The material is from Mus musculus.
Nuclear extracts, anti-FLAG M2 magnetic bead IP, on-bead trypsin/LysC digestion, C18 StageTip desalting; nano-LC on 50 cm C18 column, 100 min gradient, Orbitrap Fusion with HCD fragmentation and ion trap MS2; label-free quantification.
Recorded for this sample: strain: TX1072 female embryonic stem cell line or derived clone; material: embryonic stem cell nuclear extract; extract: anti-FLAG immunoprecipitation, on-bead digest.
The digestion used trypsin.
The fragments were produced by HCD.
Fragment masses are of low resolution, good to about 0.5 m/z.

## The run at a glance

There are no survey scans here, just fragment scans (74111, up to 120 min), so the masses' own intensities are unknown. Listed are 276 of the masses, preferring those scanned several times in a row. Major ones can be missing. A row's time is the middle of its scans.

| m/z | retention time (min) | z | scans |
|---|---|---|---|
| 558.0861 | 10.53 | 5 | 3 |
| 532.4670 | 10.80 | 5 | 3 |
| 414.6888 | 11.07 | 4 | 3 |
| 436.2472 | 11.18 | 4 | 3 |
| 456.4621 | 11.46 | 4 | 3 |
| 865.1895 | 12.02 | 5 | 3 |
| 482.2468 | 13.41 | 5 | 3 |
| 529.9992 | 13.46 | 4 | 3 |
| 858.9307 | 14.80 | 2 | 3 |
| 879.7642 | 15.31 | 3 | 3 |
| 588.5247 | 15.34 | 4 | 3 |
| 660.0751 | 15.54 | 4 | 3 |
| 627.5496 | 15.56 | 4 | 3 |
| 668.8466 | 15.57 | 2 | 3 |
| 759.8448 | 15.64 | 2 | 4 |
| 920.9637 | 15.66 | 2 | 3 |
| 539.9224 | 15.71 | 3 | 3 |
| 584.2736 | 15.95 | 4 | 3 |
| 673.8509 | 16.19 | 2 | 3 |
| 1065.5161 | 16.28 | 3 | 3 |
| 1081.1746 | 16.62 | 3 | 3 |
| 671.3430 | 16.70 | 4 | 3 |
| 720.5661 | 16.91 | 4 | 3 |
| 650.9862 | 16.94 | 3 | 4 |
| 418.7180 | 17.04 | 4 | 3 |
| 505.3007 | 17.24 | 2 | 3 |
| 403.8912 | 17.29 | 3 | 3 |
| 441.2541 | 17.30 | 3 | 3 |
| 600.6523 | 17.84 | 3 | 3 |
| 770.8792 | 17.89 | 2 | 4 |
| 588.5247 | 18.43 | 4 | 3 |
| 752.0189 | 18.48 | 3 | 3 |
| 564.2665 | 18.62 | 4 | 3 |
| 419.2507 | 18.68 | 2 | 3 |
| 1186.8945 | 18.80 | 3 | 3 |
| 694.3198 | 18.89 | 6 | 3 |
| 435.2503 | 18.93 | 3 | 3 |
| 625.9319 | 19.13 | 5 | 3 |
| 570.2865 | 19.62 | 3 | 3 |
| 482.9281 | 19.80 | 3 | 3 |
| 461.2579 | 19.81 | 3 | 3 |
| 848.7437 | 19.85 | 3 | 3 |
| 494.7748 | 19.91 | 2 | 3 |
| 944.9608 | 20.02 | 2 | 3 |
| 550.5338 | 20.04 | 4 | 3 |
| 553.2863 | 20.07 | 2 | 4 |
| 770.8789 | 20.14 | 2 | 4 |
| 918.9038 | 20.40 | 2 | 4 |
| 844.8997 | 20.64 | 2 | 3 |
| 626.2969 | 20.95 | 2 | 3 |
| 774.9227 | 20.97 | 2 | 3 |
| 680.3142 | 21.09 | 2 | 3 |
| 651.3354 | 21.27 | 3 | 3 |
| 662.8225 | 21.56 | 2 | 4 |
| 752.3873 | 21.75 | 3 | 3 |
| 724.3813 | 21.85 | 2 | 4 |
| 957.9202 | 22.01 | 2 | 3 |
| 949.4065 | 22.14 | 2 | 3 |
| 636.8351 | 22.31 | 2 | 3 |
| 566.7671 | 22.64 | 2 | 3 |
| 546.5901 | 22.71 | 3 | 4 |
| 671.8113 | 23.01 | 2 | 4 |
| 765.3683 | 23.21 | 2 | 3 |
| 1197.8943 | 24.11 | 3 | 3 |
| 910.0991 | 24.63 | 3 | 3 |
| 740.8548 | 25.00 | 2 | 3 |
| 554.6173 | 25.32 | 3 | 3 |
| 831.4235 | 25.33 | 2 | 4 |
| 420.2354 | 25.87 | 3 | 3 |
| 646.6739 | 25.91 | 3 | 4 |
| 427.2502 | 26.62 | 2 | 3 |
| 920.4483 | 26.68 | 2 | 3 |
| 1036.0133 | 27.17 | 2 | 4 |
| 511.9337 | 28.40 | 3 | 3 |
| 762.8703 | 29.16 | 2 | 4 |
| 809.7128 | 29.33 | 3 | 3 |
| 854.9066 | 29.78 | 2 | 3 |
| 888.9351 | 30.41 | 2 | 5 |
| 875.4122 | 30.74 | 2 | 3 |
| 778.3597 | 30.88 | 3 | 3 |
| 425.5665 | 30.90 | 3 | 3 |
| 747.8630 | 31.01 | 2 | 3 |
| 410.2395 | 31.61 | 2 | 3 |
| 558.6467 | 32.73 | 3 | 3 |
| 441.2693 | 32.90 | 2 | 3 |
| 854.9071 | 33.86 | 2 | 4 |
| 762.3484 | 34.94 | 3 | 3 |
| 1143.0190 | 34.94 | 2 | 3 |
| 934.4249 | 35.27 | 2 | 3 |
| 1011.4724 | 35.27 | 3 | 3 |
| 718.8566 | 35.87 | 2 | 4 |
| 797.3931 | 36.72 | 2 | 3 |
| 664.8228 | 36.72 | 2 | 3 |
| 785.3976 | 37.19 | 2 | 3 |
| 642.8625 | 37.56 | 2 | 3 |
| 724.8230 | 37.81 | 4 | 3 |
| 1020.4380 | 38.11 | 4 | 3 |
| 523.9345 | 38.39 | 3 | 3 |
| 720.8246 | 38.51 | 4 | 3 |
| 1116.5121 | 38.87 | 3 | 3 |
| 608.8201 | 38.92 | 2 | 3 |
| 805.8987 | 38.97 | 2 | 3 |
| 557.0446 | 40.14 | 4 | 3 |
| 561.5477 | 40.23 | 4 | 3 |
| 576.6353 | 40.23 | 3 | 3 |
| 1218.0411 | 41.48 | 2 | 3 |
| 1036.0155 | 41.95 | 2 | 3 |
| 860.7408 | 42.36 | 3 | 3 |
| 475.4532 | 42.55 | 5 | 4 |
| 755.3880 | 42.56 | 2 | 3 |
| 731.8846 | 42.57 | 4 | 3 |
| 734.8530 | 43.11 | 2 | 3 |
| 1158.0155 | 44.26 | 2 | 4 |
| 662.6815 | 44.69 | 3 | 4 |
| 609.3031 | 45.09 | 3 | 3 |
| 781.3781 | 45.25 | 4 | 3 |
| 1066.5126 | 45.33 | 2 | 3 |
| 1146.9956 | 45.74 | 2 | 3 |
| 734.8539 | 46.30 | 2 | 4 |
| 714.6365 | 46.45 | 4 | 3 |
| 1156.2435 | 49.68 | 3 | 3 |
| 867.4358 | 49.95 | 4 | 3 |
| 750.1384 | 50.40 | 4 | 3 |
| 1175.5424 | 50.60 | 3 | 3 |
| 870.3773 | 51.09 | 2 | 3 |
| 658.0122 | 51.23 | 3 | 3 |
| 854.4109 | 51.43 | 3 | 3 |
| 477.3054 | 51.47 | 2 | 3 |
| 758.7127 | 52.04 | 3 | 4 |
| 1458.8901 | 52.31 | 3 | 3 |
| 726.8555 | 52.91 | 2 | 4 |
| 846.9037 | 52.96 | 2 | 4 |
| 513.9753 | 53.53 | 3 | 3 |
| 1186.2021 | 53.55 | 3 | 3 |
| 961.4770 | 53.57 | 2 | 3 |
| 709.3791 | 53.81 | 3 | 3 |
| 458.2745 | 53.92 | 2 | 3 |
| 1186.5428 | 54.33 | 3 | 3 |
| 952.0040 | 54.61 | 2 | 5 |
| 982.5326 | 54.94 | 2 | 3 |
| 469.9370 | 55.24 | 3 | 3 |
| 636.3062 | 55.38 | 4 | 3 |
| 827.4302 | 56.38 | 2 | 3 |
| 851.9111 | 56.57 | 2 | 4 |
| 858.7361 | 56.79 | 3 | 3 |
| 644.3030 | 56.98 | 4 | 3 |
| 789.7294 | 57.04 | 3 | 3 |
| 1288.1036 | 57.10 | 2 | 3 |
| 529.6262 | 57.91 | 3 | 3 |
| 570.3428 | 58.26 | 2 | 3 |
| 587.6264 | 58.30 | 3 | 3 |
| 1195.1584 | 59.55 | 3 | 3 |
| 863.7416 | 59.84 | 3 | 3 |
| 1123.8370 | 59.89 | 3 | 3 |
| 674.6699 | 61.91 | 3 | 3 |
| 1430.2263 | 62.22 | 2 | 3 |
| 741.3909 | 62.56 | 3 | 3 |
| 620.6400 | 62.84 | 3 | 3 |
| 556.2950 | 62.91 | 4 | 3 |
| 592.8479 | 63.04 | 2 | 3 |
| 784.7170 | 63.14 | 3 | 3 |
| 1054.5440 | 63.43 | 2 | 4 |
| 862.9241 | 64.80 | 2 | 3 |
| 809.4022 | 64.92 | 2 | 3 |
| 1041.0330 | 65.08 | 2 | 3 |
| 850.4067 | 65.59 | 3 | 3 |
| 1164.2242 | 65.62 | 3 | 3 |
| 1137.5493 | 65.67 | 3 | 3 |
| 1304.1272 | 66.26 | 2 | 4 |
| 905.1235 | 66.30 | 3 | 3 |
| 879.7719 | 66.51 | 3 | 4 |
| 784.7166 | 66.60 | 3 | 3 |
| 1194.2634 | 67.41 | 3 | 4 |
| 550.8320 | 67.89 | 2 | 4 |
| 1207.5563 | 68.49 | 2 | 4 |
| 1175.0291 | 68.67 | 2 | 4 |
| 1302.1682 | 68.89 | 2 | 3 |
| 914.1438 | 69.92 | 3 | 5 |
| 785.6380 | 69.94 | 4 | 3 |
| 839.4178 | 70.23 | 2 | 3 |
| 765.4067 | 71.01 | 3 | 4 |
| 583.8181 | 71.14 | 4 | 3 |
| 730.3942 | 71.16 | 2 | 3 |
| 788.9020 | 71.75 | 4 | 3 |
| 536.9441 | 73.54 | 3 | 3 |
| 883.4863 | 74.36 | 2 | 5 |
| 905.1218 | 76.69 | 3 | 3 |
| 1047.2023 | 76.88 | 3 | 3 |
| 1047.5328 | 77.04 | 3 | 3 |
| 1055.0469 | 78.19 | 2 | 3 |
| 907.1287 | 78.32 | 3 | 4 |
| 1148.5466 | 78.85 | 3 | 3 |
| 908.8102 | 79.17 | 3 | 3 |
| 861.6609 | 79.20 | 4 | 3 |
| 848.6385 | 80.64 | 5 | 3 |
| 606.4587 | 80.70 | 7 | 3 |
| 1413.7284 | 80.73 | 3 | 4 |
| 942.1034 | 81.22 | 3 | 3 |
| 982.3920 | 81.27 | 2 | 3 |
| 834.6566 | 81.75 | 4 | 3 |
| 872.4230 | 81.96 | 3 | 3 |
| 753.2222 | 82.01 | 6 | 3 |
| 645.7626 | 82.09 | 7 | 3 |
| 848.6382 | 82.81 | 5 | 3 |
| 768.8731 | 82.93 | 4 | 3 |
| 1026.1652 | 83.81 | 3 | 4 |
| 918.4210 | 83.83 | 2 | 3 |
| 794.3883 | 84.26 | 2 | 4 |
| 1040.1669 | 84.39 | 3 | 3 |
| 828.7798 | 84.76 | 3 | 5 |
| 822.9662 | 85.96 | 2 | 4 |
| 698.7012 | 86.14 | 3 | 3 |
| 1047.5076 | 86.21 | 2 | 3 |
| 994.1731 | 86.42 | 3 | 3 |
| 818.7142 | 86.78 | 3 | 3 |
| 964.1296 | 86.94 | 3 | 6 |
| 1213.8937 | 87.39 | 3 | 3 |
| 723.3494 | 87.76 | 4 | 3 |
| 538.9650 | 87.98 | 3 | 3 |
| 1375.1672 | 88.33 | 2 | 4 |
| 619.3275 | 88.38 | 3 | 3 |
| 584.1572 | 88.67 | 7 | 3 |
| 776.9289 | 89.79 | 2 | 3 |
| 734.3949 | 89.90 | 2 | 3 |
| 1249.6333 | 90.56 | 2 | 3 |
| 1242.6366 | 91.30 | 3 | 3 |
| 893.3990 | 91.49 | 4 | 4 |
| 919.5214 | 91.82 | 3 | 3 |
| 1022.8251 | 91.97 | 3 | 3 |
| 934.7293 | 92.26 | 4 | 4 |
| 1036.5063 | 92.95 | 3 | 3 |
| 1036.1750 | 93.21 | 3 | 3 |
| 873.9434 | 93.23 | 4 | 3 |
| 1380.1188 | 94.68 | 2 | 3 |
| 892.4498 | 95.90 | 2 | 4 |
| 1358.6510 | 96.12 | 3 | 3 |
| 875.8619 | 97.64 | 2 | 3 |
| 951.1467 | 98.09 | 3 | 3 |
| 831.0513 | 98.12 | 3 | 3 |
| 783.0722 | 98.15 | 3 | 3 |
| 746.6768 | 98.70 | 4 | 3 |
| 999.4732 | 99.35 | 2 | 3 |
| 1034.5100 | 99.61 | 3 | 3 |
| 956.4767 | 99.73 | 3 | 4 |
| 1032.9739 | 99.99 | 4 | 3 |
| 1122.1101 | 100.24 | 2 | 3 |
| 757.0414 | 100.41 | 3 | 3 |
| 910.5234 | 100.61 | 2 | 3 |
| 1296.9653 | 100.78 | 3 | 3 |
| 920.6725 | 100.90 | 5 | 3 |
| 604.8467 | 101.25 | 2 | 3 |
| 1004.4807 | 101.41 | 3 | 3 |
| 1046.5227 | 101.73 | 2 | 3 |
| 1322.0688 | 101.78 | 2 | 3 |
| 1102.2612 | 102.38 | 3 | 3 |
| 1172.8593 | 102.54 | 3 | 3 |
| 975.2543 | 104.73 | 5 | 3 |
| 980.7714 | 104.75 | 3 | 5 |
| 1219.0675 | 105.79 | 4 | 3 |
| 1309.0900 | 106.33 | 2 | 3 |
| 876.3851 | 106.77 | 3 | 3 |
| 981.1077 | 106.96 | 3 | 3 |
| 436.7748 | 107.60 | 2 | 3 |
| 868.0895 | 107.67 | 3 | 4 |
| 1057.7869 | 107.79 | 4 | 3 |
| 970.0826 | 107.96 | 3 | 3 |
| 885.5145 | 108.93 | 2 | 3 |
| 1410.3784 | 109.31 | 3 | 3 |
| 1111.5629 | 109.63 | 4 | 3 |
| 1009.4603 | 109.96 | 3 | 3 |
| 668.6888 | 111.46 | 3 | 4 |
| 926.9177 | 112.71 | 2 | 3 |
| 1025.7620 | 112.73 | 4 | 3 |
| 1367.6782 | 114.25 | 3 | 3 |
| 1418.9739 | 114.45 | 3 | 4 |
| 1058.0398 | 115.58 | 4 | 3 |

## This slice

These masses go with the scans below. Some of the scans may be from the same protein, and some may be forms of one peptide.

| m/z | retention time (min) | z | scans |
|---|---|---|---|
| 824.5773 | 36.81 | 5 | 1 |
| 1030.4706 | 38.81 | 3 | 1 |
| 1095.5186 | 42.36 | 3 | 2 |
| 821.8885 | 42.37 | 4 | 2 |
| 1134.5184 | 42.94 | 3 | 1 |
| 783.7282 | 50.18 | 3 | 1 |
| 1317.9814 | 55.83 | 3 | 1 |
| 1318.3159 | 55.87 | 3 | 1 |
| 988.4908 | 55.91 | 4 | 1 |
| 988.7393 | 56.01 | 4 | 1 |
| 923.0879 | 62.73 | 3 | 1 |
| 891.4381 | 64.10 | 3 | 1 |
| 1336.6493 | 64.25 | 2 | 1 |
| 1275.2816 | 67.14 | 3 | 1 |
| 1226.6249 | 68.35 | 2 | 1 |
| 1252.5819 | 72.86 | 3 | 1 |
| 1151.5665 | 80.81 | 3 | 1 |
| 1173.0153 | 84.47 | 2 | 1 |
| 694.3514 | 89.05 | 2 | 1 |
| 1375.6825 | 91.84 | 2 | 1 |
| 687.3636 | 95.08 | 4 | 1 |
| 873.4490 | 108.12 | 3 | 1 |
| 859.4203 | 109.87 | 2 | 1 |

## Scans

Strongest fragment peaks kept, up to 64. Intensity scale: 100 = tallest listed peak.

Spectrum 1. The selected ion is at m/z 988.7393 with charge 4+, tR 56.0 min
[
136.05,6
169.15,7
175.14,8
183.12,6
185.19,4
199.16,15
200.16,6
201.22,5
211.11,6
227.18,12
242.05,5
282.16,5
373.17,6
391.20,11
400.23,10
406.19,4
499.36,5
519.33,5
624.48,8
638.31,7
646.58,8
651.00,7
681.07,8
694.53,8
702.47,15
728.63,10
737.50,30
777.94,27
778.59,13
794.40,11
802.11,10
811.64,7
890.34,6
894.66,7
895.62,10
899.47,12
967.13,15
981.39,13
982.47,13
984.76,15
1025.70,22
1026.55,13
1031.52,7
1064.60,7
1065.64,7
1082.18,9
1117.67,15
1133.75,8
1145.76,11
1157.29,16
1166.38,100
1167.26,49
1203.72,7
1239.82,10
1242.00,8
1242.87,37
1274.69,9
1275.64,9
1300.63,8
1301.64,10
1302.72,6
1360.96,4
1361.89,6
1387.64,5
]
Top candidate: LLYEIQNRDEQAFPALSSSSVSQSPSQNSNACVPRK as its M+1 isotope
Probability correct: 65%
Not ruled out: LLYEIQN(deam)RDEQAFPALSSSSVSQSPSQNSNACVPRK - 5%; LLYEIQ(deam)NRDEQAFPALSSSSVSQSPSQNSNACVPRK - 5%; LLYEIQNRDEQAFPALSSSSVSQ(deam)SPSQNSNACVPRK - 5%
Protein: OTU domain-containing protein 4 (Otud4, B2RRE7)
Assignments, taking the likeliest candidate: 136.05 -> immonium Y, 199.16 -> a_2, 227.18 -> b_2, 400.23 -> y_3, 499.36 -> y_4, 519.33 -> b_4, 651.00 -> y_12++, 694.53 -> y_13++, 737.50 -> b_12++, 777.94 -> y_23+++, 802.11 -> y_15++ or b_13-H2O++, 1025.70 -> y_20++, 1064.60 -> y_30+++, 1082.18 -> y_21++ or b_19++, 1117.67 -> y_22++ or a_9, 1145.76 -> b_9, 1157.29 -> y_23-H2O++, 1166.38 -> y_23++, 1203.72 -> y_11, 1239.82 -> y_24++, 1274.69 -> b_10, 1300.63 -> y_12, 1387.64 -> y_13

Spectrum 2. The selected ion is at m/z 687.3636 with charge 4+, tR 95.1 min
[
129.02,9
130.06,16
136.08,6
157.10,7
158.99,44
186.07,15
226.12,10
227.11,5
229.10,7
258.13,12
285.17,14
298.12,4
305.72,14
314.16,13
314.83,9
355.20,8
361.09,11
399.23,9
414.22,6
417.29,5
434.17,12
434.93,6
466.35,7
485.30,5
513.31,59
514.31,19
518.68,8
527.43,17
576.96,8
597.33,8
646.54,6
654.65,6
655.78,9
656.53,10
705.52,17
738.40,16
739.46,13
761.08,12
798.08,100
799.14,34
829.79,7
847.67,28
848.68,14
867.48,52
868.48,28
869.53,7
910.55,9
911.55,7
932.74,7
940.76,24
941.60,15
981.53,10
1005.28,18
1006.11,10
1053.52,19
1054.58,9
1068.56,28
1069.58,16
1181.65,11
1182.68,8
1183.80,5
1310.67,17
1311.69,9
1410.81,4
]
Top candidate: RLENPQEWVGQVEISALSLMYRK
Probability correct: 99%
Protein: OTU domain-containing protein 4 (Otud4, B2RRE7)
Assignments: 129.02 -> y_1-H2O or a_1, 130.06 -> y_1-NH3, 136.08 -> immonium Y, 158.99 -> immonium W, 285.17 -> y_2-H2O, 305.72 -> b_5++, 399.23 -> b_3, 434.17 -> b_7++, 466.35 -> y_3, 485.30 -> a_4, 513.31 -> b_4, 514.31 -> b_4 isotope, 527.43 -> b_8++, 576.96 -> b_9++, 597.33 -> y_4, 655.78 -> y_11++, 705.52 -> y_12++, 738.40 -> b_6, 798.08 -> y_14++, 847.67 -> y_15++, 867.48 -> b_7, 868.48 -> b_7 isotope, 910.55 -> y_7, 940.76 -> y_16++, 981.53 -> y_8, 1005.28 -> y_17++, 1053.52 -> b_8, 1054.58 -> b_8 isotope, 1068.56 -> y_9, 1069.58 -> y_9 isotope, 1181.65 -> y_10, 1182.68 -> y_10 isotope, 1310.67 -> y_11, 1311.69 -> y_11 isotope

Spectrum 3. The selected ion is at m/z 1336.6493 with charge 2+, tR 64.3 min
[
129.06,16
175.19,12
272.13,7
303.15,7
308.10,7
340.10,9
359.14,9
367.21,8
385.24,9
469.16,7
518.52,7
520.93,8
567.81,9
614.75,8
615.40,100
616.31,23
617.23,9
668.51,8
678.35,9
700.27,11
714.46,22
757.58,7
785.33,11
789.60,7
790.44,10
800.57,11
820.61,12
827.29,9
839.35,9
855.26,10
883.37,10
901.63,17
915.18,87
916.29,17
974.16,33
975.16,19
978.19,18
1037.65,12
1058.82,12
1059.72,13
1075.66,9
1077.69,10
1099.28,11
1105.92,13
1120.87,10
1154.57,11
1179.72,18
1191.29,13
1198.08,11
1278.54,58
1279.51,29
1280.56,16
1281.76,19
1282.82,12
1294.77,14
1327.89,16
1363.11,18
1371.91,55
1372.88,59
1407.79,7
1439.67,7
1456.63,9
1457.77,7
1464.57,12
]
Top candidate: FTQVDDNKEEEGENPLLVPLEEK
Probability correct: 90%
Protein: pre-rRNA 2'-O-ribose RNA methyltransferase FTSJ3 (Ftsj3, Q9DBE9)
Assignments: 129.06 -> y_1-H2O, 359.14 -> b_3-H2O, 518.52 -> y_4, 615.40 -> y_5, 616.31 -> y_5 isotope, 668.51 -> b_11++, 678.35 -> a_6, 714.46 -> y_6, 789.60 -> y_14-H2O++, 820.61 -> b_7, 827.29 -> y_7, 1037.65 -> y_9, 1077.69 -> b_9, 1099.28 -> y_19++, 1327.89 -> prec-H2O++

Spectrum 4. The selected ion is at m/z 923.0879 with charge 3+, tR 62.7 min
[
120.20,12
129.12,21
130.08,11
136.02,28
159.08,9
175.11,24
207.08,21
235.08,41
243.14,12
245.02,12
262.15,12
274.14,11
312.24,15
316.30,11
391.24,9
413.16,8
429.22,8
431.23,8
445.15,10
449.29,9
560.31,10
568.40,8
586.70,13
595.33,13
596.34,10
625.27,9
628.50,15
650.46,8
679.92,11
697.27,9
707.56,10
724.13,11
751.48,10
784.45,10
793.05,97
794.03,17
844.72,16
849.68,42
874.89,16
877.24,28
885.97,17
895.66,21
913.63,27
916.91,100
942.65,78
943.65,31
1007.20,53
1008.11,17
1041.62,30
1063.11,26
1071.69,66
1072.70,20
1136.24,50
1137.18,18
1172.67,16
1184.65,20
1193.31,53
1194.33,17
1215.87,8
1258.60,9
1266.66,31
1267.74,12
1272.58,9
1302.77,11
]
Top candidate: YAFNEEEGELPEWFAQEEKQHR as its M+1 isotope
Probability correct: 99%
Protein: pre-rRNA 2'-O-ribose RNA methyltransferase FTSJ3 (Ftsj3, Q9DBE9)
Assignments: 120.20 -> immonium F, 136.02 -> immonium Y, 159.08 -> immonium W, 175.11 -> y_1, 207.08 -> a_2, 235.08 -> b_2, 312.24 -> y_2, 568.40 -> y_4, 625.27 -> b_5, 679.92 -> y_10++, 697.27 -> y_5, 793.05 -> y_12++, 849.68 -> y_13++, 916.91 -> prec-H2O+++, 942.65 -> y_15++, 1007.20 -> y_16++, 1071.69 -> y_17++, 1136.24 -> y_18++, 1172.67 -> y_9, 1193.31 -> y_19++, 1266.66 -> y_20++

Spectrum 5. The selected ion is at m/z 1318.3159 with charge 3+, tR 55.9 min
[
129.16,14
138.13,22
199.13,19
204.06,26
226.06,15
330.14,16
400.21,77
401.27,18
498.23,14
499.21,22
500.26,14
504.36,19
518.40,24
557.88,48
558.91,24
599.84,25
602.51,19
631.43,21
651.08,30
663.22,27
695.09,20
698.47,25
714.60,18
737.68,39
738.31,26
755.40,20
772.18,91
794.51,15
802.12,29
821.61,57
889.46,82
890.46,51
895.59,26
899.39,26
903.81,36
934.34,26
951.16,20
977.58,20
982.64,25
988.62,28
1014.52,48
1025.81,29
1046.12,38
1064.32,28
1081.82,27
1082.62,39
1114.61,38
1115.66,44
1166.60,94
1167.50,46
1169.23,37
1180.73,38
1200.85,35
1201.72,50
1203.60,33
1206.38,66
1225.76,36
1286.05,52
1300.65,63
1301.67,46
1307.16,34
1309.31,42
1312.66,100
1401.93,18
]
Top candidate: LLYEIQNRDEQAFPALSSSSVSQSPSQNSNACVPRK as its M+2 isotope
Probability correct: 25%
Not ruled out: LLYEIQNRDEQAFPALSSSSVSQ(deam)SPSQNSNACVPRK as its M+1 isotope - 20%; LLYEIQNRDEQAFPALSSSSVSQSPSQ(deam)NSNACVPRK as its M+1 isotope - 15%; LLYEIQN(deam)RDEQAFPALSSSSVSQSPSQNSNACVPRK as its M+1 isotope - 10%
Protein: OTU domain-containing protein 4 (Otud4, B2RRE7), if the peptide is right
Assignments, taking the likeliest candidate: 129.16 -> y_1-H2O, 199.13 -> a_2, 400.21 -> y_3, 401.27 -> y_3 isotope, 499.21 -> y_4, 602.51 -> y_5 or y_11++, 651.08 -> y_12++, 737.68 -> b_12++, 802.12 -> y_15++ or b_13-H2O++, 988.62 -> y_9, 1025.81 -> y_20++, 1081.82 -> y_21++ or b_19++, 1203.60 -> y_11, 1300.65 -> y_12, 1301.67 -> y_12 isotope

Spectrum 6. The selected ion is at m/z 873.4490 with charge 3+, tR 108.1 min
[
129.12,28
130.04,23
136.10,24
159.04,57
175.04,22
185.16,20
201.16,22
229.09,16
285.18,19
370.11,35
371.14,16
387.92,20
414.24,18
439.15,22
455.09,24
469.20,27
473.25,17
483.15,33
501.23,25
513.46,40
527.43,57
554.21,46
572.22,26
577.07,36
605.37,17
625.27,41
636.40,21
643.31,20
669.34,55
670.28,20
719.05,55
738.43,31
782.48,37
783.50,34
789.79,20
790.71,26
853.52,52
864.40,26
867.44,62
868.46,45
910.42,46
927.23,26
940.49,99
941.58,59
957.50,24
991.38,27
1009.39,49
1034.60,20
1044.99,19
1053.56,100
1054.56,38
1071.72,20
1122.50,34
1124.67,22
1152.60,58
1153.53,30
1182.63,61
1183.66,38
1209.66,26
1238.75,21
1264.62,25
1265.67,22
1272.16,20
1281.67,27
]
Relative to scan 2, the neutral mass is about 128.10 Da lighter. Shared peaks include that scan's b_6, b_7 and b_9++. Moved by the same mass: scan 2's y_4 to 469.20 (y_3 here), y_7 to 782.48 (y_6 here), y_8 to 853.52 (y_7 here), y_9 to 940.49 (y_8 here), y_11 to 1182.63 (y_10 here).
Top candidate: RLENPQEWVGQVEISALSLMYR
Probability correct: 99%
Protein: OTU domain-containing protein 4 (Otud4, B2RRE7)
Assignments: 129.12 -> a_1, 136.10 -> immonium Y, 159.04 -> immonium W, 175.04 -> y_1, 469.20 -> y_3, 527.43 -> b_8++ or y_9++, 577.07 -> b_9++, 605.37 -> b_10++, 669.34 -> y_5, 670.28 -> y_5 isotope, 719.05 -> b_12++, 738.43 -> b_6, 782.48 -> y_6, 853.52 -> y_7, 867.44 -> b_7, 940.49 -> y_8, 941.58 -> y_8 isotope, 1053.56 -> y_9 or b_8, 1152.60 -> b_9, 1153.53 -> b_9 isotope, 1182.63 -> y_10, 1183.66 -> y_10 isotope, 1209.66 -> b_10, 1281.67 -> y_11

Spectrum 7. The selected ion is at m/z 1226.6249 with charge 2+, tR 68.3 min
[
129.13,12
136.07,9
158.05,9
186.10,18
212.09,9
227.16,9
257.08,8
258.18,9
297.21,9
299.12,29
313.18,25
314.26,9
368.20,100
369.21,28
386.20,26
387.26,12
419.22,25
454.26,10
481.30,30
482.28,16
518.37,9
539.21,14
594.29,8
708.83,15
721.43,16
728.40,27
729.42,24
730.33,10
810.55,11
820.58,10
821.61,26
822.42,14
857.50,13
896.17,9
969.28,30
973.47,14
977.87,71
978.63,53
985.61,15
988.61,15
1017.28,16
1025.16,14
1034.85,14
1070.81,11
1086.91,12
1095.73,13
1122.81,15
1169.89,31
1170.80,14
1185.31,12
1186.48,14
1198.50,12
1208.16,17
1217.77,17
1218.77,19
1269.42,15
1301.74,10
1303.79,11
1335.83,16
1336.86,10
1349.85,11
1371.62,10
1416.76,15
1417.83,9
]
Top candidate: NALSIPNTPEPTTMQEPLVGSQK
Probability correct: 99%
Protein: HMG box transcription factor BBX (Bbx, Q8VBW5)
Assignments: 129.13 -> y_1-H2O, 158.05 -> a_2, 186.10 -> b_2, 257.08 -> y_2-H2O, 258.18 -> y_2-NH3, 299.12 -> b_3, 368.20 -> b_4-H2O, 386.20 -> b_4, 419.22 -> y_4, 481.30 -> b_5-H2O, 518.37 -> y_5, 728.40 -> y_7, 821.61 -> y_15++, 857.50 -> y_8, 977.87 -> y_18++, 985.61 -> y_9, 1169.89 -> y_22++, 1217.77 -> prec-H2O++

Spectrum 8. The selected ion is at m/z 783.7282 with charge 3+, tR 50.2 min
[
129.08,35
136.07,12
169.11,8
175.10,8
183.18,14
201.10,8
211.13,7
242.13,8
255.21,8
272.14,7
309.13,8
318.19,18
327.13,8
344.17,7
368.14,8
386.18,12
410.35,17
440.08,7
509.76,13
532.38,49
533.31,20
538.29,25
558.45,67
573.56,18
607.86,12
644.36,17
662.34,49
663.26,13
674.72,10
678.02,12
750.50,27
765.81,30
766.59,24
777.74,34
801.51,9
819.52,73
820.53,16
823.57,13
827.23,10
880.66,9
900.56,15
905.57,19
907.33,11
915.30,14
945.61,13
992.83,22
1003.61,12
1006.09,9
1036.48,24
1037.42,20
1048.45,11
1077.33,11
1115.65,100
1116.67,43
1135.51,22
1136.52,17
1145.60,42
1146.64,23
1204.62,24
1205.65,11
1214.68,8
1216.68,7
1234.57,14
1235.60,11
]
Top candidate: GSKADEDGFEVVPIQDPVKYR
Probability correct: 99%
Protein: pre-rRNA 2'-O-ribose RNA methyltransferase FTSJ3 (Ftsj3, Q9DBE9)
Assignments: 136.07 -> immonium Y, 175.10 -> y_1, 255.21 -> b_3-H2O, 327.13 -> b_4-NH3, 344.17 -> b_4, 509.76 -> b_10-H2O++ or y_8++, 558.45 -> y_9++, 607.86 -> y_10++, 644.36 -> y_5-H2O, 662.34 -> y_5, 663.26 -> y_5 isotope, 777.74 -> prec-H2O+++, 905.57 -> y_7, 907.33 -> b_9, 1003.61 -> y_17++, 1036.48 -> b_10, 1037.42 -> b_10 isotope, 1115.65 -> y_9, 1116.67 -> y_9 isotope, 1135.51 -> b_11, 1136.52 -> b_11 isotope, 1214.68 -> y_10, 1216.68 -> b_12-H2O, 1234.57 -> b_12, 1235.60 -> b_12 isotope

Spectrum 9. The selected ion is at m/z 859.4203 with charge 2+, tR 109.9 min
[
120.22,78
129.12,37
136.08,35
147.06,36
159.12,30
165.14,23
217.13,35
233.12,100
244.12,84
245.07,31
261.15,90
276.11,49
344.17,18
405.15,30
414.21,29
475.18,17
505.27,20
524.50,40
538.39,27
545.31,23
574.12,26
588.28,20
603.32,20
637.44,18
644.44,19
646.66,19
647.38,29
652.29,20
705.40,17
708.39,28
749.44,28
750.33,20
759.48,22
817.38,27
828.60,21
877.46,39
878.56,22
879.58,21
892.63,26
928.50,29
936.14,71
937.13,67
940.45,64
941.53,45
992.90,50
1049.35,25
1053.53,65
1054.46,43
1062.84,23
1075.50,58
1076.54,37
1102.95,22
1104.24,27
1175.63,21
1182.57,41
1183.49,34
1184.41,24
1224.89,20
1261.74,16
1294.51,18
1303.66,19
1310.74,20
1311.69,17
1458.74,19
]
Top candidate: IFFQELCEYMGLPK
Probability correct: 99%
Protein: Pre-mRNA-splicing factor CWC22 homolog (Cwc22, Q8C5N3)
Assignments: 120.22 -> immonium F, 129.12 -> y_1-H2O, 136.08 -> immonium Y, 147.06 -> y_1, 233.12 -> a_2, 244.12 -> y_2, 261.15 -> b_2, 414.21 -> y_4, 545.31 -> y_5, 647.38 -> b_5-H2O, 708.39 -> y_6, 940.45 -> y_8, 941.53 -> y_8 isotope, 1053.53 -> y_9, 1054.46 -> y_9 isotope, 1182.57 -> y_10, 1183.49 -> y_10 isotope, 1310.74 -> y_11, 1311.69 -> y_11 isotope

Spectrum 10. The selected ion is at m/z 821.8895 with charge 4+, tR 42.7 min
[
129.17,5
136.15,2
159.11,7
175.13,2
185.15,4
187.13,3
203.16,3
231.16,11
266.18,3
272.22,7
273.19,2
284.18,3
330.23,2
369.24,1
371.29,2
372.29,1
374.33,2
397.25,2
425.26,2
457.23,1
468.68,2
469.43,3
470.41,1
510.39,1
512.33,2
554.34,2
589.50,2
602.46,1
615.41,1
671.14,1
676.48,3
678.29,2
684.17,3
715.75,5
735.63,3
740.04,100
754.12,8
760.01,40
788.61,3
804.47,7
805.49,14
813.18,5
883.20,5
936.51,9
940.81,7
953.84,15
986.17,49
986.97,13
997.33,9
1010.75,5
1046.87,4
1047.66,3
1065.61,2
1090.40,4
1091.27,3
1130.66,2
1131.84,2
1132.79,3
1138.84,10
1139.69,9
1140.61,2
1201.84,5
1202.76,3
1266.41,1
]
Top candidate: TEVPPDDEPAYCPRPVYQYKPYQSSQAR
Probability correct: 90%
Protein: Rho GTPase-activating protein 32 (Arhgap32, Q811P8)
Assignments: 175.13 -> y_1, 203.16 -> a_2, 231.16 -> b_2 or y_4++, 330.23 -> b_3, 468.68 -> y_8++, 676.48 -> y_6, 754.12 -> b_7, 760.01 -> y_12++, 883.20 -> b_8, 936.51 -> y_8, 953.84 -> y_24+++, 986.17 -> y_25+++, 1201.84 -> y_20++

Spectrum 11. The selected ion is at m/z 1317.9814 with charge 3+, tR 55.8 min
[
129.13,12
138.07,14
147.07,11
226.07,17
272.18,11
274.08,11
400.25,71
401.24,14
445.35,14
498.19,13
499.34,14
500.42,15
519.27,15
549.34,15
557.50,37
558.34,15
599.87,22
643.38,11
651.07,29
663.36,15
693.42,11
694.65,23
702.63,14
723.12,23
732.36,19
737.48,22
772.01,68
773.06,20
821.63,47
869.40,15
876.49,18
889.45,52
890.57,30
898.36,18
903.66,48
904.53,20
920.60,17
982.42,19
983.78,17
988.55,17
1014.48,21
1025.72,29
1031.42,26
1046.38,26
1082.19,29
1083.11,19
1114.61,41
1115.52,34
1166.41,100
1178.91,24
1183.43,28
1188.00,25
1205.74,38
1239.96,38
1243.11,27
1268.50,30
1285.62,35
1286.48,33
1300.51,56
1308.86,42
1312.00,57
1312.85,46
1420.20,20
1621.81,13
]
Top candidate: LLYEIQNRDEQAFPALSSSSVSQSPSQNSNACVPRK as its M+1 isotope
Probability correct: 40%
Not ruled out: LLYEIQN(deam)RDEQAFPALSSSSVSQSPSQNSNACVPRK - 20%; LLYEIQ(deam)NRDEQAFPALSSSSVSQSPSQNSNACVPRK - 15%; LLYEIQNR(cit)DEQAFPALSSSSVSQSPSQNSNACVPRK - 5%
Protein: OTU domain-containing protein 4 (Otud4, B2RRE7), if the peptide is right
Assignments, taking the likeliest candidate: 129.13 -> y_1-H2O, 147.07 -> y_1, 400.25 -> y_3, 401.24 -> y_3 isotope, 499.34 -> y_4, 519.27 -> b_4, 651.07 -> y_12++, 694.65 -> y_13++, 732.36 -> a_6, 737.48 -> b_12++, 982.42 -> y_19++, 988.55 -> y_9, 1025.72 -> y_20++, 1082.19 -> y_21++ or b_19++, 1166.41 -> y_23++, 1188.00 -> y_33+++, 1239.96 -> y_24++, 1300.51 -> y_12, 1312.00 -> prec-H2O+++

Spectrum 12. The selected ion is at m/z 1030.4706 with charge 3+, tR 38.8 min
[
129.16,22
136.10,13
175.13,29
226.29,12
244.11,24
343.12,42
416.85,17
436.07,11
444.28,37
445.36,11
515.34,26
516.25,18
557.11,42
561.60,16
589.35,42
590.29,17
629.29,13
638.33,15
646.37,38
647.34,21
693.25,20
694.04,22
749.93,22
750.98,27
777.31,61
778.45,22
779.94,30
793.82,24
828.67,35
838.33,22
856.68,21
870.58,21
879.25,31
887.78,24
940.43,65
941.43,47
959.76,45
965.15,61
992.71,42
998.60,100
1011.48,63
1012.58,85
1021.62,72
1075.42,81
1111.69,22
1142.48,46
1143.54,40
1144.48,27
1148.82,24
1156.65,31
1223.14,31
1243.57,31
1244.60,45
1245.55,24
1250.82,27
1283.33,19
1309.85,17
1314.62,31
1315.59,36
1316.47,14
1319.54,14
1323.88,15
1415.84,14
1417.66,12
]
Top candidate: DKAHHPLSGSPEENSSTATMAYMMATPAR as its M+1 isotope
Probability correct: 98%
Protein: Rho GTPase-activating protein 32 (Arhgap32, Q811P8)
Assignments: 136.10 -> immonium Y, 175.13 -> y_1, 244.11 -> b_2, 343.12 -> y_3, 444.28 -> y_4, 445.36 -> y_4 isotope, 515.34 -> y_5, 589.35 -> b_5, 590.29 -> b_5 isotope, 629.29 -> y_6-NH3 or b_12++, 646.37 -> y_6, 647.34 -> y_6 isotope, 693.25 -> b_13++ or b_20+++, 777.31 -> y_7, 778.45 -> y_7 isotope, 793.82 -> b_15++, 887.78 -> b_17++, 940.43 -> y_8, 941.43 -> y_8 isotope, 965.15 -> b_19-H2O++, 1011.48 -> y_9, 1075.42 -> b_21++, 1142.48 -> y_10, 1143.54 -> y_10 isotope, 1156.65 -> b_22++, 1243.57 -> y_11, 1250.82 -> y_24++, 1314.62 -> y_12, 1319.54 -> y_25++

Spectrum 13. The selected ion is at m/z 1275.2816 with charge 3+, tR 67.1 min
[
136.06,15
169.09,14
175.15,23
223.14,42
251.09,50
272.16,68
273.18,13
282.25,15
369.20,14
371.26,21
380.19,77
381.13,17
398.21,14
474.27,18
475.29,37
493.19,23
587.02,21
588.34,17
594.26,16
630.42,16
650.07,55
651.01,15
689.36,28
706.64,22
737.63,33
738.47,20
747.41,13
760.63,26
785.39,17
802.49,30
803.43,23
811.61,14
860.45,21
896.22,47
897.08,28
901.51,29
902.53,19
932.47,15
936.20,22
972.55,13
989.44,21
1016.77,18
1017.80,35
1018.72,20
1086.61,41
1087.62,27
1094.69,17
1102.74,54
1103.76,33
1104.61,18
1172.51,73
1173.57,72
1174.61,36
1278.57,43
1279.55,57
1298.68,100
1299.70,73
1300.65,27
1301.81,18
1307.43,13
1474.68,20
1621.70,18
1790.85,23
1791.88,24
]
Top candidate: LLYEIQN(deam)RDEQAFPALSSSSVSQSPSQNSNACVPR
Probability correct: 20%
Not ruled out: LLYEIQNRDEQ(deam)AFPALSSSSVSQSPSQNSNACVPR - 15%; LLYEIQNRDEQAFPALSSSSVSQSPSQNSNACVPR as its M+1 isotope - 15%; LLYEIQ(deam)NRDEQAFPALSSSSVSQSPSQNSNACVPR - 10%
Protein: OTU domain-containing protein 4 (Otud4, B2RRE7), if the peptide is right
Assignments, taking the likeliest candidate: 136.06 -> immonium Y, 175.15 -> y_1, 272.16 -> y_2, 371.26 -> y_3, 474.27 -> y_4, 587.02 -> y_11++, 630.42 -> y_12++, 760.63 -> b_6, 811.61 -> b_13++, 860.45 -> y_8, 1017.80 -> y_20++, 1172.51 -> y_11, 1474.68 -> y_14 or b_12, 1621.70 -> b_13

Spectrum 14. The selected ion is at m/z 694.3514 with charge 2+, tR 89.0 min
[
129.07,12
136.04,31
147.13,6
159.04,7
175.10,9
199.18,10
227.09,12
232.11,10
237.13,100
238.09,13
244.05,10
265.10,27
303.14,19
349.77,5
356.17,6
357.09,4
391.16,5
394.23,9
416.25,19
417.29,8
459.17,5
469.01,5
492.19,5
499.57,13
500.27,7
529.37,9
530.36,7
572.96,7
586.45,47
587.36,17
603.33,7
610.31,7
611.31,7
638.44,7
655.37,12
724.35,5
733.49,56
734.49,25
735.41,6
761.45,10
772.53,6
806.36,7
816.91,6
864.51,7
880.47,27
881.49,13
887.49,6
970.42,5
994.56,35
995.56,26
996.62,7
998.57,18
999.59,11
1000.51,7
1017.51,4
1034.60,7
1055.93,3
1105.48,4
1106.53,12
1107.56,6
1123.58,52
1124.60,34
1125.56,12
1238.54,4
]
Top candidate: TYENFFGLLAGR
Probability correct: 99%
Protein: a variant or close relative of Pre-mRNA-splicing factor CWC22 homolog (Cwc22, Q8C5N3)
Assignments: 136.04 -> immonium Y, 175.10 -> y_1, 232.11 -> y_2, 237.13 -> a_2, 265.10 -> b_2, 303.14 -> y_3, 394.23 -> b_3, 416.25 -> y_4, 529.37 -> y_5, 586.45 -> y_6, 587.36 -> y_6 isotope, 655.37 -> b_5, 733.49 -> y_7, 734.49 -> y_7 isotope, 880.47 -> y_8, 881.49 -> y_8 isotope, 994.56 -> y_9, 995.56 -> y_9 isotope, 1105.48 -> y_10-H2O, 1106.53 -> y_10-NH3, 1107.56 -> y_10-NH3 isotope, 1123.58 -> y_10, 1124.60 -> y_10 isotope

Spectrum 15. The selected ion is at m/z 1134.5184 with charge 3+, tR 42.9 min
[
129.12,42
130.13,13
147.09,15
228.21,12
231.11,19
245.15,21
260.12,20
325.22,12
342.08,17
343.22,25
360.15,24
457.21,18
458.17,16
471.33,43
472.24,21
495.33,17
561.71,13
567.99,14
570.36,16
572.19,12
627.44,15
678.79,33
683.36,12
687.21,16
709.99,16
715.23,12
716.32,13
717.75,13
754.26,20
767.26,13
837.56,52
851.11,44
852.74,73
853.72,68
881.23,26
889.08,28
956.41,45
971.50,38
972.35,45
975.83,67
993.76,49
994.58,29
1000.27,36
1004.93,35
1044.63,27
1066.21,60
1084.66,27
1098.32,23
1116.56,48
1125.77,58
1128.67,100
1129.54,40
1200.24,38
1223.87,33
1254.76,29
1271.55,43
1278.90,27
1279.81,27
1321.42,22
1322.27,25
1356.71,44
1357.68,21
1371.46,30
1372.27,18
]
Top candidate: NQDHSASSEPSMPTTASPGYPNTPEKLDSDLK
Probability correct: 90%
Protein: Uncharacterized protein (Acer2, Q9CWF9)
Assignments: 129.12 -> y_1-H2O, 147.09 -> y_1, 260.12 -> y_2, 495.33 -> b_4, 678.79 -> y_19+++ or y_12++, 837.56 -> y_15++, 881.23 -> y_16++, 956.41 -> b_9, 1044.63 -> y_9, 1066.21 -> y_20++, 1128.67 -> prec-H2O+++, 1223.87 -> y_23++, 1271.55 -> b_12, 1356.71 -> y_12, 1357.68 -> y_12 isotope

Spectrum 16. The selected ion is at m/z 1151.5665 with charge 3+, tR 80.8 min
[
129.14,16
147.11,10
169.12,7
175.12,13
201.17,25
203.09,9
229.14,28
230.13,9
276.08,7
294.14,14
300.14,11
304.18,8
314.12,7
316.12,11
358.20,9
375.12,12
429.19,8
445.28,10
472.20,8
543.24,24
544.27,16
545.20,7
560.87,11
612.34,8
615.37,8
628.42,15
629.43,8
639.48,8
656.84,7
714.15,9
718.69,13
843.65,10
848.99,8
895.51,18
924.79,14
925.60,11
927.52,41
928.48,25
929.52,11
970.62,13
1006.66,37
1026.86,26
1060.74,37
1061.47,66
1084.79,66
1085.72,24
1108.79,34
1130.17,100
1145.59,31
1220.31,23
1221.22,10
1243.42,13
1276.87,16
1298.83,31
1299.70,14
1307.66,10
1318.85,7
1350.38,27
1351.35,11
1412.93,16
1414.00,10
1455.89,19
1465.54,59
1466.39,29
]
Top candidate: AMGDPAPIFLSDGTAAAQCPMGASAPQPGLPEKVR as its M+1 isotope
Probability correct: 90%
Protein: Rho GTPase-activating protein 32 (Arhgap32, Q811P8)
Assignments: 175.12 -> y_1, 203.09 -> b_2, 375.12 -> b_4, 472.20 -> b_5, 543.24 -> b_6, 560.87 -> y_10++, 612.34 -> a_7, 628.42 -> y_5, 629.43 -> y_5 isotope, 848.99 -> b_18-H2O++, 895.51 -> y_8, 970.62 -> y_29+++, 1006.66 -> y_9-NH3, 1026.86 -> y_31+++, 1145.59 -> prec-H2O+++, 1220.31 -> y_25++, 1276.87 -> y_26++, 1318.85 -> b_28-H2O++, 1350.38 -> y_27++, 1412.93 -> b_30++

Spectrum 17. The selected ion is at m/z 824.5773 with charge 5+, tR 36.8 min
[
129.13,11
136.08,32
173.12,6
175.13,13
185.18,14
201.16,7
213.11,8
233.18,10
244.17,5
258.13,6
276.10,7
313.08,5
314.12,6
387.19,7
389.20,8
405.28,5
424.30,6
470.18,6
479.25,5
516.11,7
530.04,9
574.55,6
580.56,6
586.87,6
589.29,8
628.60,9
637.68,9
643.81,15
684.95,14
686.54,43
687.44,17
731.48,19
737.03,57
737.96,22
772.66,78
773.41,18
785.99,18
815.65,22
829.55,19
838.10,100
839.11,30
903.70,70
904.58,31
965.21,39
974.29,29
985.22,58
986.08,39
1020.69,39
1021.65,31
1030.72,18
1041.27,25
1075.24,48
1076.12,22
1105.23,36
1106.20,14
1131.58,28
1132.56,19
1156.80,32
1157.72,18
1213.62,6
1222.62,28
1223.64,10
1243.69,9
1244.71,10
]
Top candidate: DKAHHPLSGSPEENSSTATMAYMMATPARAEPSNSEASR as its M+2 isotope
Probability correct: 85%
Protein: Rho GTPase-activating protein 32 (Arhgap32, Q811P8)
Assignments: 136.08 -> immonium Y, 175.13 -> y_1, 589.29 -> b_5, 686.54 -> y_13++ or b_6, 737.03 -> y_14++, 772.66 -> y_15++, 815.65 -> y_23+++, 903.70 -> y_17++, 965.21 -> b_19-H2O++, 974.29 -> b_19++, 985.22 -> y_18++, 1020.69 -> y_19++, 1030.72 -> b_20-H2O++ or b_10, 1075.24 -> b_21++, 1156.80 -> b_22++

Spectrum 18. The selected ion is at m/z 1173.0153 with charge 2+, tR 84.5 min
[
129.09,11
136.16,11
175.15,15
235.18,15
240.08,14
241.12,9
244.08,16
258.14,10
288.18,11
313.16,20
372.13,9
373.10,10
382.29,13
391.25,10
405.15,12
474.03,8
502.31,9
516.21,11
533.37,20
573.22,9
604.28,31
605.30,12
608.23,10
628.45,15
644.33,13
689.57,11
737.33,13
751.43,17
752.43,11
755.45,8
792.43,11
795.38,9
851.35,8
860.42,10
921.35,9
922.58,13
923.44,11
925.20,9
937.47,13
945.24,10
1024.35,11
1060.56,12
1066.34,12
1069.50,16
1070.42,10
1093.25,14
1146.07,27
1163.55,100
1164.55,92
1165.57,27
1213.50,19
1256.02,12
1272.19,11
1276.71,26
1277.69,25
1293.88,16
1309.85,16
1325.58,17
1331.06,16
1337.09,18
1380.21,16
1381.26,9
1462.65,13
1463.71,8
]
Top candidate: YAFNEEEGELPEWFAQEEK
Probability correct: 99%
Protein: pre-rRNA 2'-O-ribose RNA methyltransferase FTSJ3 (Ftsj3, Q9DBE9)
Assignments: 129.09 -> y_1-H2O, 235.18 -> b_2, 382.29 -> b_3, 405.15 -> y_3, 533.37 -> y_4, 604.28 -> y_5, 605.30 -> y_5 isotope, 608.23 -> b_5-NH3, 737.33 -> b_6-NH3, 751.43 -> y_6, 752.43 -> y_6 isotope, 937.47 -> y_7, 1069.50 -> b_9, 1070.42 -> b_9 isotope, 1163.55 -> y_9, 1276.71 -> y_10, 1277.69 -> y_10 isotope, 1462.65 -> y_12, 1463.71 -> y_12 isotope

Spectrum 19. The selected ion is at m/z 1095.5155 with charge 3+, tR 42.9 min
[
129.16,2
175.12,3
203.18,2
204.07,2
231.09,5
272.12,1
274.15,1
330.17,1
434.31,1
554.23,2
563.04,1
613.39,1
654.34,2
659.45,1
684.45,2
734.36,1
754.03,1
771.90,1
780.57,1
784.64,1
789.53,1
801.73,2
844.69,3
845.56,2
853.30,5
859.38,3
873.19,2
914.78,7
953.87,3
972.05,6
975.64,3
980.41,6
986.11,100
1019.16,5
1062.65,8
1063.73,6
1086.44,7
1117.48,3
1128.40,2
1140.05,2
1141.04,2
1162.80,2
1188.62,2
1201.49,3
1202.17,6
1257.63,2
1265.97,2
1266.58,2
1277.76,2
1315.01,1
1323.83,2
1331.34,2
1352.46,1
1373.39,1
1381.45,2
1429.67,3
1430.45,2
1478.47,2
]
Same neutral mass as scan 10, at another charge and at about the same time. Shared peaks include scan 10's y_1, y_20++ and y_25+++.
Top candidate: TEVPPDDEPAYCPRPVYQYKPYQSSQAR
Probability correct: 90%
Protein: Rho GTPase-activating protein 32 (Arhgap32, Q811P8)
Assignments: 175.12 -> y_1, 231.09 -> b_2, 801.73 -> y_20+++, 844.69 -> y_21+++, 975.64 -> y_16-H2O++, 980.41 -> b_9, 986.11 -> y_25+++, 1019.16 -> y_26+++, 1117.48 -> y_18++, 1201.49 -> y_20++, 1265.97 -> y_21++, 1429.67 -> y_24++, 1478.47 -> y_25++

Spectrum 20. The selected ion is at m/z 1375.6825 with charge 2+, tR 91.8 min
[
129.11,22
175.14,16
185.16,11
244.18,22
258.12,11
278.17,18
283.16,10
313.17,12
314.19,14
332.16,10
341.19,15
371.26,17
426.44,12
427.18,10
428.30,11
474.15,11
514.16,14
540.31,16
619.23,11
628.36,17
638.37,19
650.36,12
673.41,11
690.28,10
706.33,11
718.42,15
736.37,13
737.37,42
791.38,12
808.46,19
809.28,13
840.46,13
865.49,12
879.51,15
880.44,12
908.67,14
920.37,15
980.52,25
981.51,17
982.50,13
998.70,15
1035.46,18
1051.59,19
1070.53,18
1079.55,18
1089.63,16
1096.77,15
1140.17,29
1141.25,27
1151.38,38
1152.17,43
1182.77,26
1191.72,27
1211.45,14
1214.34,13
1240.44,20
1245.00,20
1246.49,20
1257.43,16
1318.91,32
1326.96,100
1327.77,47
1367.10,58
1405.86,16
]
Top candidate: no confident match

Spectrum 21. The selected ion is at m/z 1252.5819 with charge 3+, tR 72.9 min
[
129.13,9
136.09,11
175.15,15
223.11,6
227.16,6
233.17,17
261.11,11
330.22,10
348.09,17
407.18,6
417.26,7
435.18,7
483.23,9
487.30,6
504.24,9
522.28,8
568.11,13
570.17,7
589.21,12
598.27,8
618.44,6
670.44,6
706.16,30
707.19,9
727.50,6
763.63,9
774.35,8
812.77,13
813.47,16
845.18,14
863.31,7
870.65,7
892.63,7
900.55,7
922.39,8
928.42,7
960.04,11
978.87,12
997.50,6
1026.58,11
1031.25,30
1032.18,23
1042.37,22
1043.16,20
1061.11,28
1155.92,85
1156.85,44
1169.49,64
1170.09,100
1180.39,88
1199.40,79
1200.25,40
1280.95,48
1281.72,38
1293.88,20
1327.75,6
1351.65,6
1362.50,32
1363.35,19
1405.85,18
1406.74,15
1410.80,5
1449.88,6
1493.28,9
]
Top candidate: YSPYSSSSSSYYSPEGALCDVDAYGTVQLRPLHR
Probability correct: 99%
Protein: Rho GTPase-activating protein 32 (Arhgap32, Q811P8)
Assignments: 136.09 -> immonium Y, 175.15 -> y_1, 223.11 -> a_2, 233.17 -> b_2-H2O, 330.22 -> b_3-H2O, 348.09 -> b_3, 407.18 -> y_3-H2O, 483.23 -> a_4, 504.24 -> y_4-H2O, 522.28 -> y_4, 570.17 -> a_5, 589.21 -> y_10++, 598.27 -> b_5, 706.16 -> y_12++, 763.63 -> y_13++, 774.35 -> y_6-NH3, 870.65 -> y_15++, 928.42 -> b_9-H2O, 978.87 -> y_17++, 1042.37 -> y_19++, 1155.92 -> y_21++, 1169.49 -> y_32+++, 1199.40 -> y_22++, 1280.95 -> y_23++, 1362.50 -> y_24++, 1405.85 -> y_25++, 1410.80 -> y_12

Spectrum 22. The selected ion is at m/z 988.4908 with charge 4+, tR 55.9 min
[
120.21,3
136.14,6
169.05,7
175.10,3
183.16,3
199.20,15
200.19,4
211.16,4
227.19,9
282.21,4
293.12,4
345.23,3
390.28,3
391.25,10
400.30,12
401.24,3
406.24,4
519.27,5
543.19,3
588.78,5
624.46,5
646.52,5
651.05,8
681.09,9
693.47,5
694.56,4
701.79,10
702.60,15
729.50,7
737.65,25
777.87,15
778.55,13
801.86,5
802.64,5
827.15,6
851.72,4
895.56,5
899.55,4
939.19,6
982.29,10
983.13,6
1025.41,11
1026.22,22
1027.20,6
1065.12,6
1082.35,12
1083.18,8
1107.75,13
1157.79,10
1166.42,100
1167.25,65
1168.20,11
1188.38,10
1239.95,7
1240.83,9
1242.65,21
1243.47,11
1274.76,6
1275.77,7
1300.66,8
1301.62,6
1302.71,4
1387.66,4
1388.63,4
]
Top candidate: LLYEIQNRDEQAFPALSSSSVSQSPSQNSNACVPRK
Probability correct: 90%
Protein: OTU domain-containing protein 4 (Otud4, B2RRE7)
Assignments: 120.21 -> immonium F, 136.14 -> immonium Y, 199.20 -> a_2, 227.19 -> b_2, 390.28 -> b_3, 400.30 -> y_3, 401.24 -> y_3 isotope, 519.27 -> b_4, 651.05 -> y_12++, 701.79 -> b_11++, 737.65 -> b_12++, 777.87 -> y_23+++, 982.29 -> y_19++, 1025.41 -> y_20++, 1082.35 -> b_19++ or y_21++, 1166.42 -> y_23++, 1239.95 -> y_24++, 1242.65 -> y_34+++, 1274.76 -> b_10, 1300.66 -> y_12, 1301.62 -> y_12 isotope, 1387.66 -> y_13, 1388.63 -> y_13 isotope

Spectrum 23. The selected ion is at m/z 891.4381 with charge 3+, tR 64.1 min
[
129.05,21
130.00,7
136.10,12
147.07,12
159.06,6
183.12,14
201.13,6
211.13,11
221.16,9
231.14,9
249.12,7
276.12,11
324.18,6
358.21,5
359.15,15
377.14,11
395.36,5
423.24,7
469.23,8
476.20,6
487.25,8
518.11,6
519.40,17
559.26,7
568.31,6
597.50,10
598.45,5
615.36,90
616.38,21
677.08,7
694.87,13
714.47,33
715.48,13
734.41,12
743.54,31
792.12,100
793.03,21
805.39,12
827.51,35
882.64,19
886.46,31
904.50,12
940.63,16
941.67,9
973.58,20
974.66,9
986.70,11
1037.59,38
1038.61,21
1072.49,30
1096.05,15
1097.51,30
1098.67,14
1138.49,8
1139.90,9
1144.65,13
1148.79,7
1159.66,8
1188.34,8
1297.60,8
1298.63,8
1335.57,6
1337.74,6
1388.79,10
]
Same neutral mass as scan 3, in a different charge state and at about the same time. Shared peaks include scan 3's y_5, y_6, y_7 and y_9.
Top candidate: FTQVDDNKEEEGENPLLVPLEEK
Probability correct: 99%
Protein: pre-rRNA 2'-O-ribose RNA methyltransferase FTSJ3 (Ftsj3, Q9DBE9)
Assignments: 129.05 -> y_1-H2O, 147.07 -> y_1, 221.16 -> a_2, 231.14 -> b_2-H2O, 249.12 -> b_2, 276.12 -> y_2, 359.15 -> b_3-H2O, 377.14 -> b_3, 476.20 -> b_4, 519.40 -> y_9++, 615.36 -> y_5, 616.38 -> y_5 isotope, 694.87 -> y_18+++, 714.47 -> y_6, 715.48 -> y_6 isotope, 827.51 -> y_7, 940.63 -> y_8, 941.67 -> y_8 isotope, 1037.59 -> y_9, 1038.61 -> y_9 isotope, 1148.79 -> y_20++, 1335.57 -> b_11, 1337.74 -> y_12

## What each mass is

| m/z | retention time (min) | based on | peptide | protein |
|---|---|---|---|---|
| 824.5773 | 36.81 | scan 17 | DKAHHPLSGSPEENSSTATMAYMMATPARAEPSNSEASR as its M+2 isotope | Arhgap32 |
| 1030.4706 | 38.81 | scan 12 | DKAHHPLSGSPEENSSTATMAYMMATPAR as its M+1 isotope | Arhgap32 |
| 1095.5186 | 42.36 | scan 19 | TEVPPDDEPAYCPRPVYQYKPYQSSQAR | Arhgap32 |
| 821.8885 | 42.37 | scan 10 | TEVPPDDEPAYCPRPVYQYKPYQSSQAR | Arhgap32 |
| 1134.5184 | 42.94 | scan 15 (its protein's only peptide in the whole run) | NQDHSASSEPSMPTTASPGYPNTPEKLDSDLK | Acer2 (rests on one peptide) |
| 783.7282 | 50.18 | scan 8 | GSKADEDGFEVVPIQDPVKYR | Ftsj3 |
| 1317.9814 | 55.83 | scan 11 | LLYEIQNRDEQAFPALSSSSVSQSPSQNSNACVPRK as its M+1 isotope (only a guess) | Otud4, if the peptide is right |
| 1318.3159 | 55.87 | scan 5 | LLYEIQNRDEQAFPALSSSSVSQSPSQNSNACVPRK as its M+2 isotope (only a guess) | Otud4, if the peptide is right |
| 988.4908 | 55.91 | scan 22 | LLYEIQNRDEQAFPALSSSSVSQSPSQNSNACVPRK | Otud4 |
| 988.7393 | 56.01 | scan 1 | LLYEIQNRDEQAFPALSSSSVSQSPSQNSNACVPRK as its M+1 isotope (modification uncertain) | Otud4 |
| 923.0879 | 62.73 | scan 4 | YAFNEEEGELPEWFAQEEKQHR as its M+1 isotope | Ftsj3 |
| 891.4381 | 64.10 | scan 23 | FTQVDDNKEEEGENPLLVPLEEK | Ftsj3 |
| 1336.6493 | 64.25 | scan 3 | FTQVDDNKEEEGENPLLVPLEEK | Ftsj3 |
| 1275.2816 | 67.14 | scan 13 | LLYEIQN(deam)RDEQAFPALSSSSVSQSPSQNSNACVPR (only a guess) | Otud4, if the peptide is right |
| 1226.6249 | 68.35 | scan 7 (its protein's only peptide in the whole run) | NALSIPNTPEPTTMQEPLVGSQK | Bbx (rests on one peptide) |
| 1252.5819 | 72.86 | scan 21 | YSPYSSSSSSYYSPEGALCDVDAYGTVQLRPLHR | Arhgap32 |
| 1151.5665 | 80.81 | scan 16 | AMGDPAPIFLSDGTAAAQCPMGASAPQPGLPEKVR as its M+1 isotope | Arhgap32 |
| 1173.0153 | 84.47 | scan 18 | YAFNEEEGELPEWFAQEEK | Ftsj3 |
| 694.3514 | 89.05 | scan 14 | TYENFFGLLAGR | a variant or close relative of Cwc22 |
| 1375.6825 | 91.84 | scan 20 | unknown | - |
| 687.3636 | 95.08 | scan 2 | RLENPQEWVGQVEISALSLMYRK | Otud4 |
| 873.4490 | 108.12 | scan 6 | RLENPQEWVGQVEISALSLMYR | Otud4 |
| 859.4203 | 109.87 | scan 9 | IFFQELCEYMGLPK | Cwc22 |

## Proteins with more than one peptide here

- Scans 1, 2, 6 and 22: 3 peptides of OTU domain-containing protein 4 (Otud4, B2RRE7). These scans cover residues 93-115 and 457-492 of its 1107 residues. Scans 5, 11 and 13 may belong here too.
- Scans 3, 4, 8, 18 and 23: 4 peptides of pre-rRNA 2'-O-ribose RNA methyltransferase FTSJ3 (Ftsj3, Q9DBE9). These scans cover residues 492-514, 632-652 and 683-704 of its 838 residues.
- Scans 9 and 14: 2 peptides of Pre-mRNA-splicing factor CWC22 homolog (Cwc22, Q8C5N3) or of its close relatives.
- Scans 10, 12, 16, 17, 19 and 21: 5 peptides of Rho GTPase-activating protein 32 (Arhgap32, Q811P8). These scans cover residues 1246-1284, 1357-1391, 1605-1632 and 1653-1686 of its 2089 residues.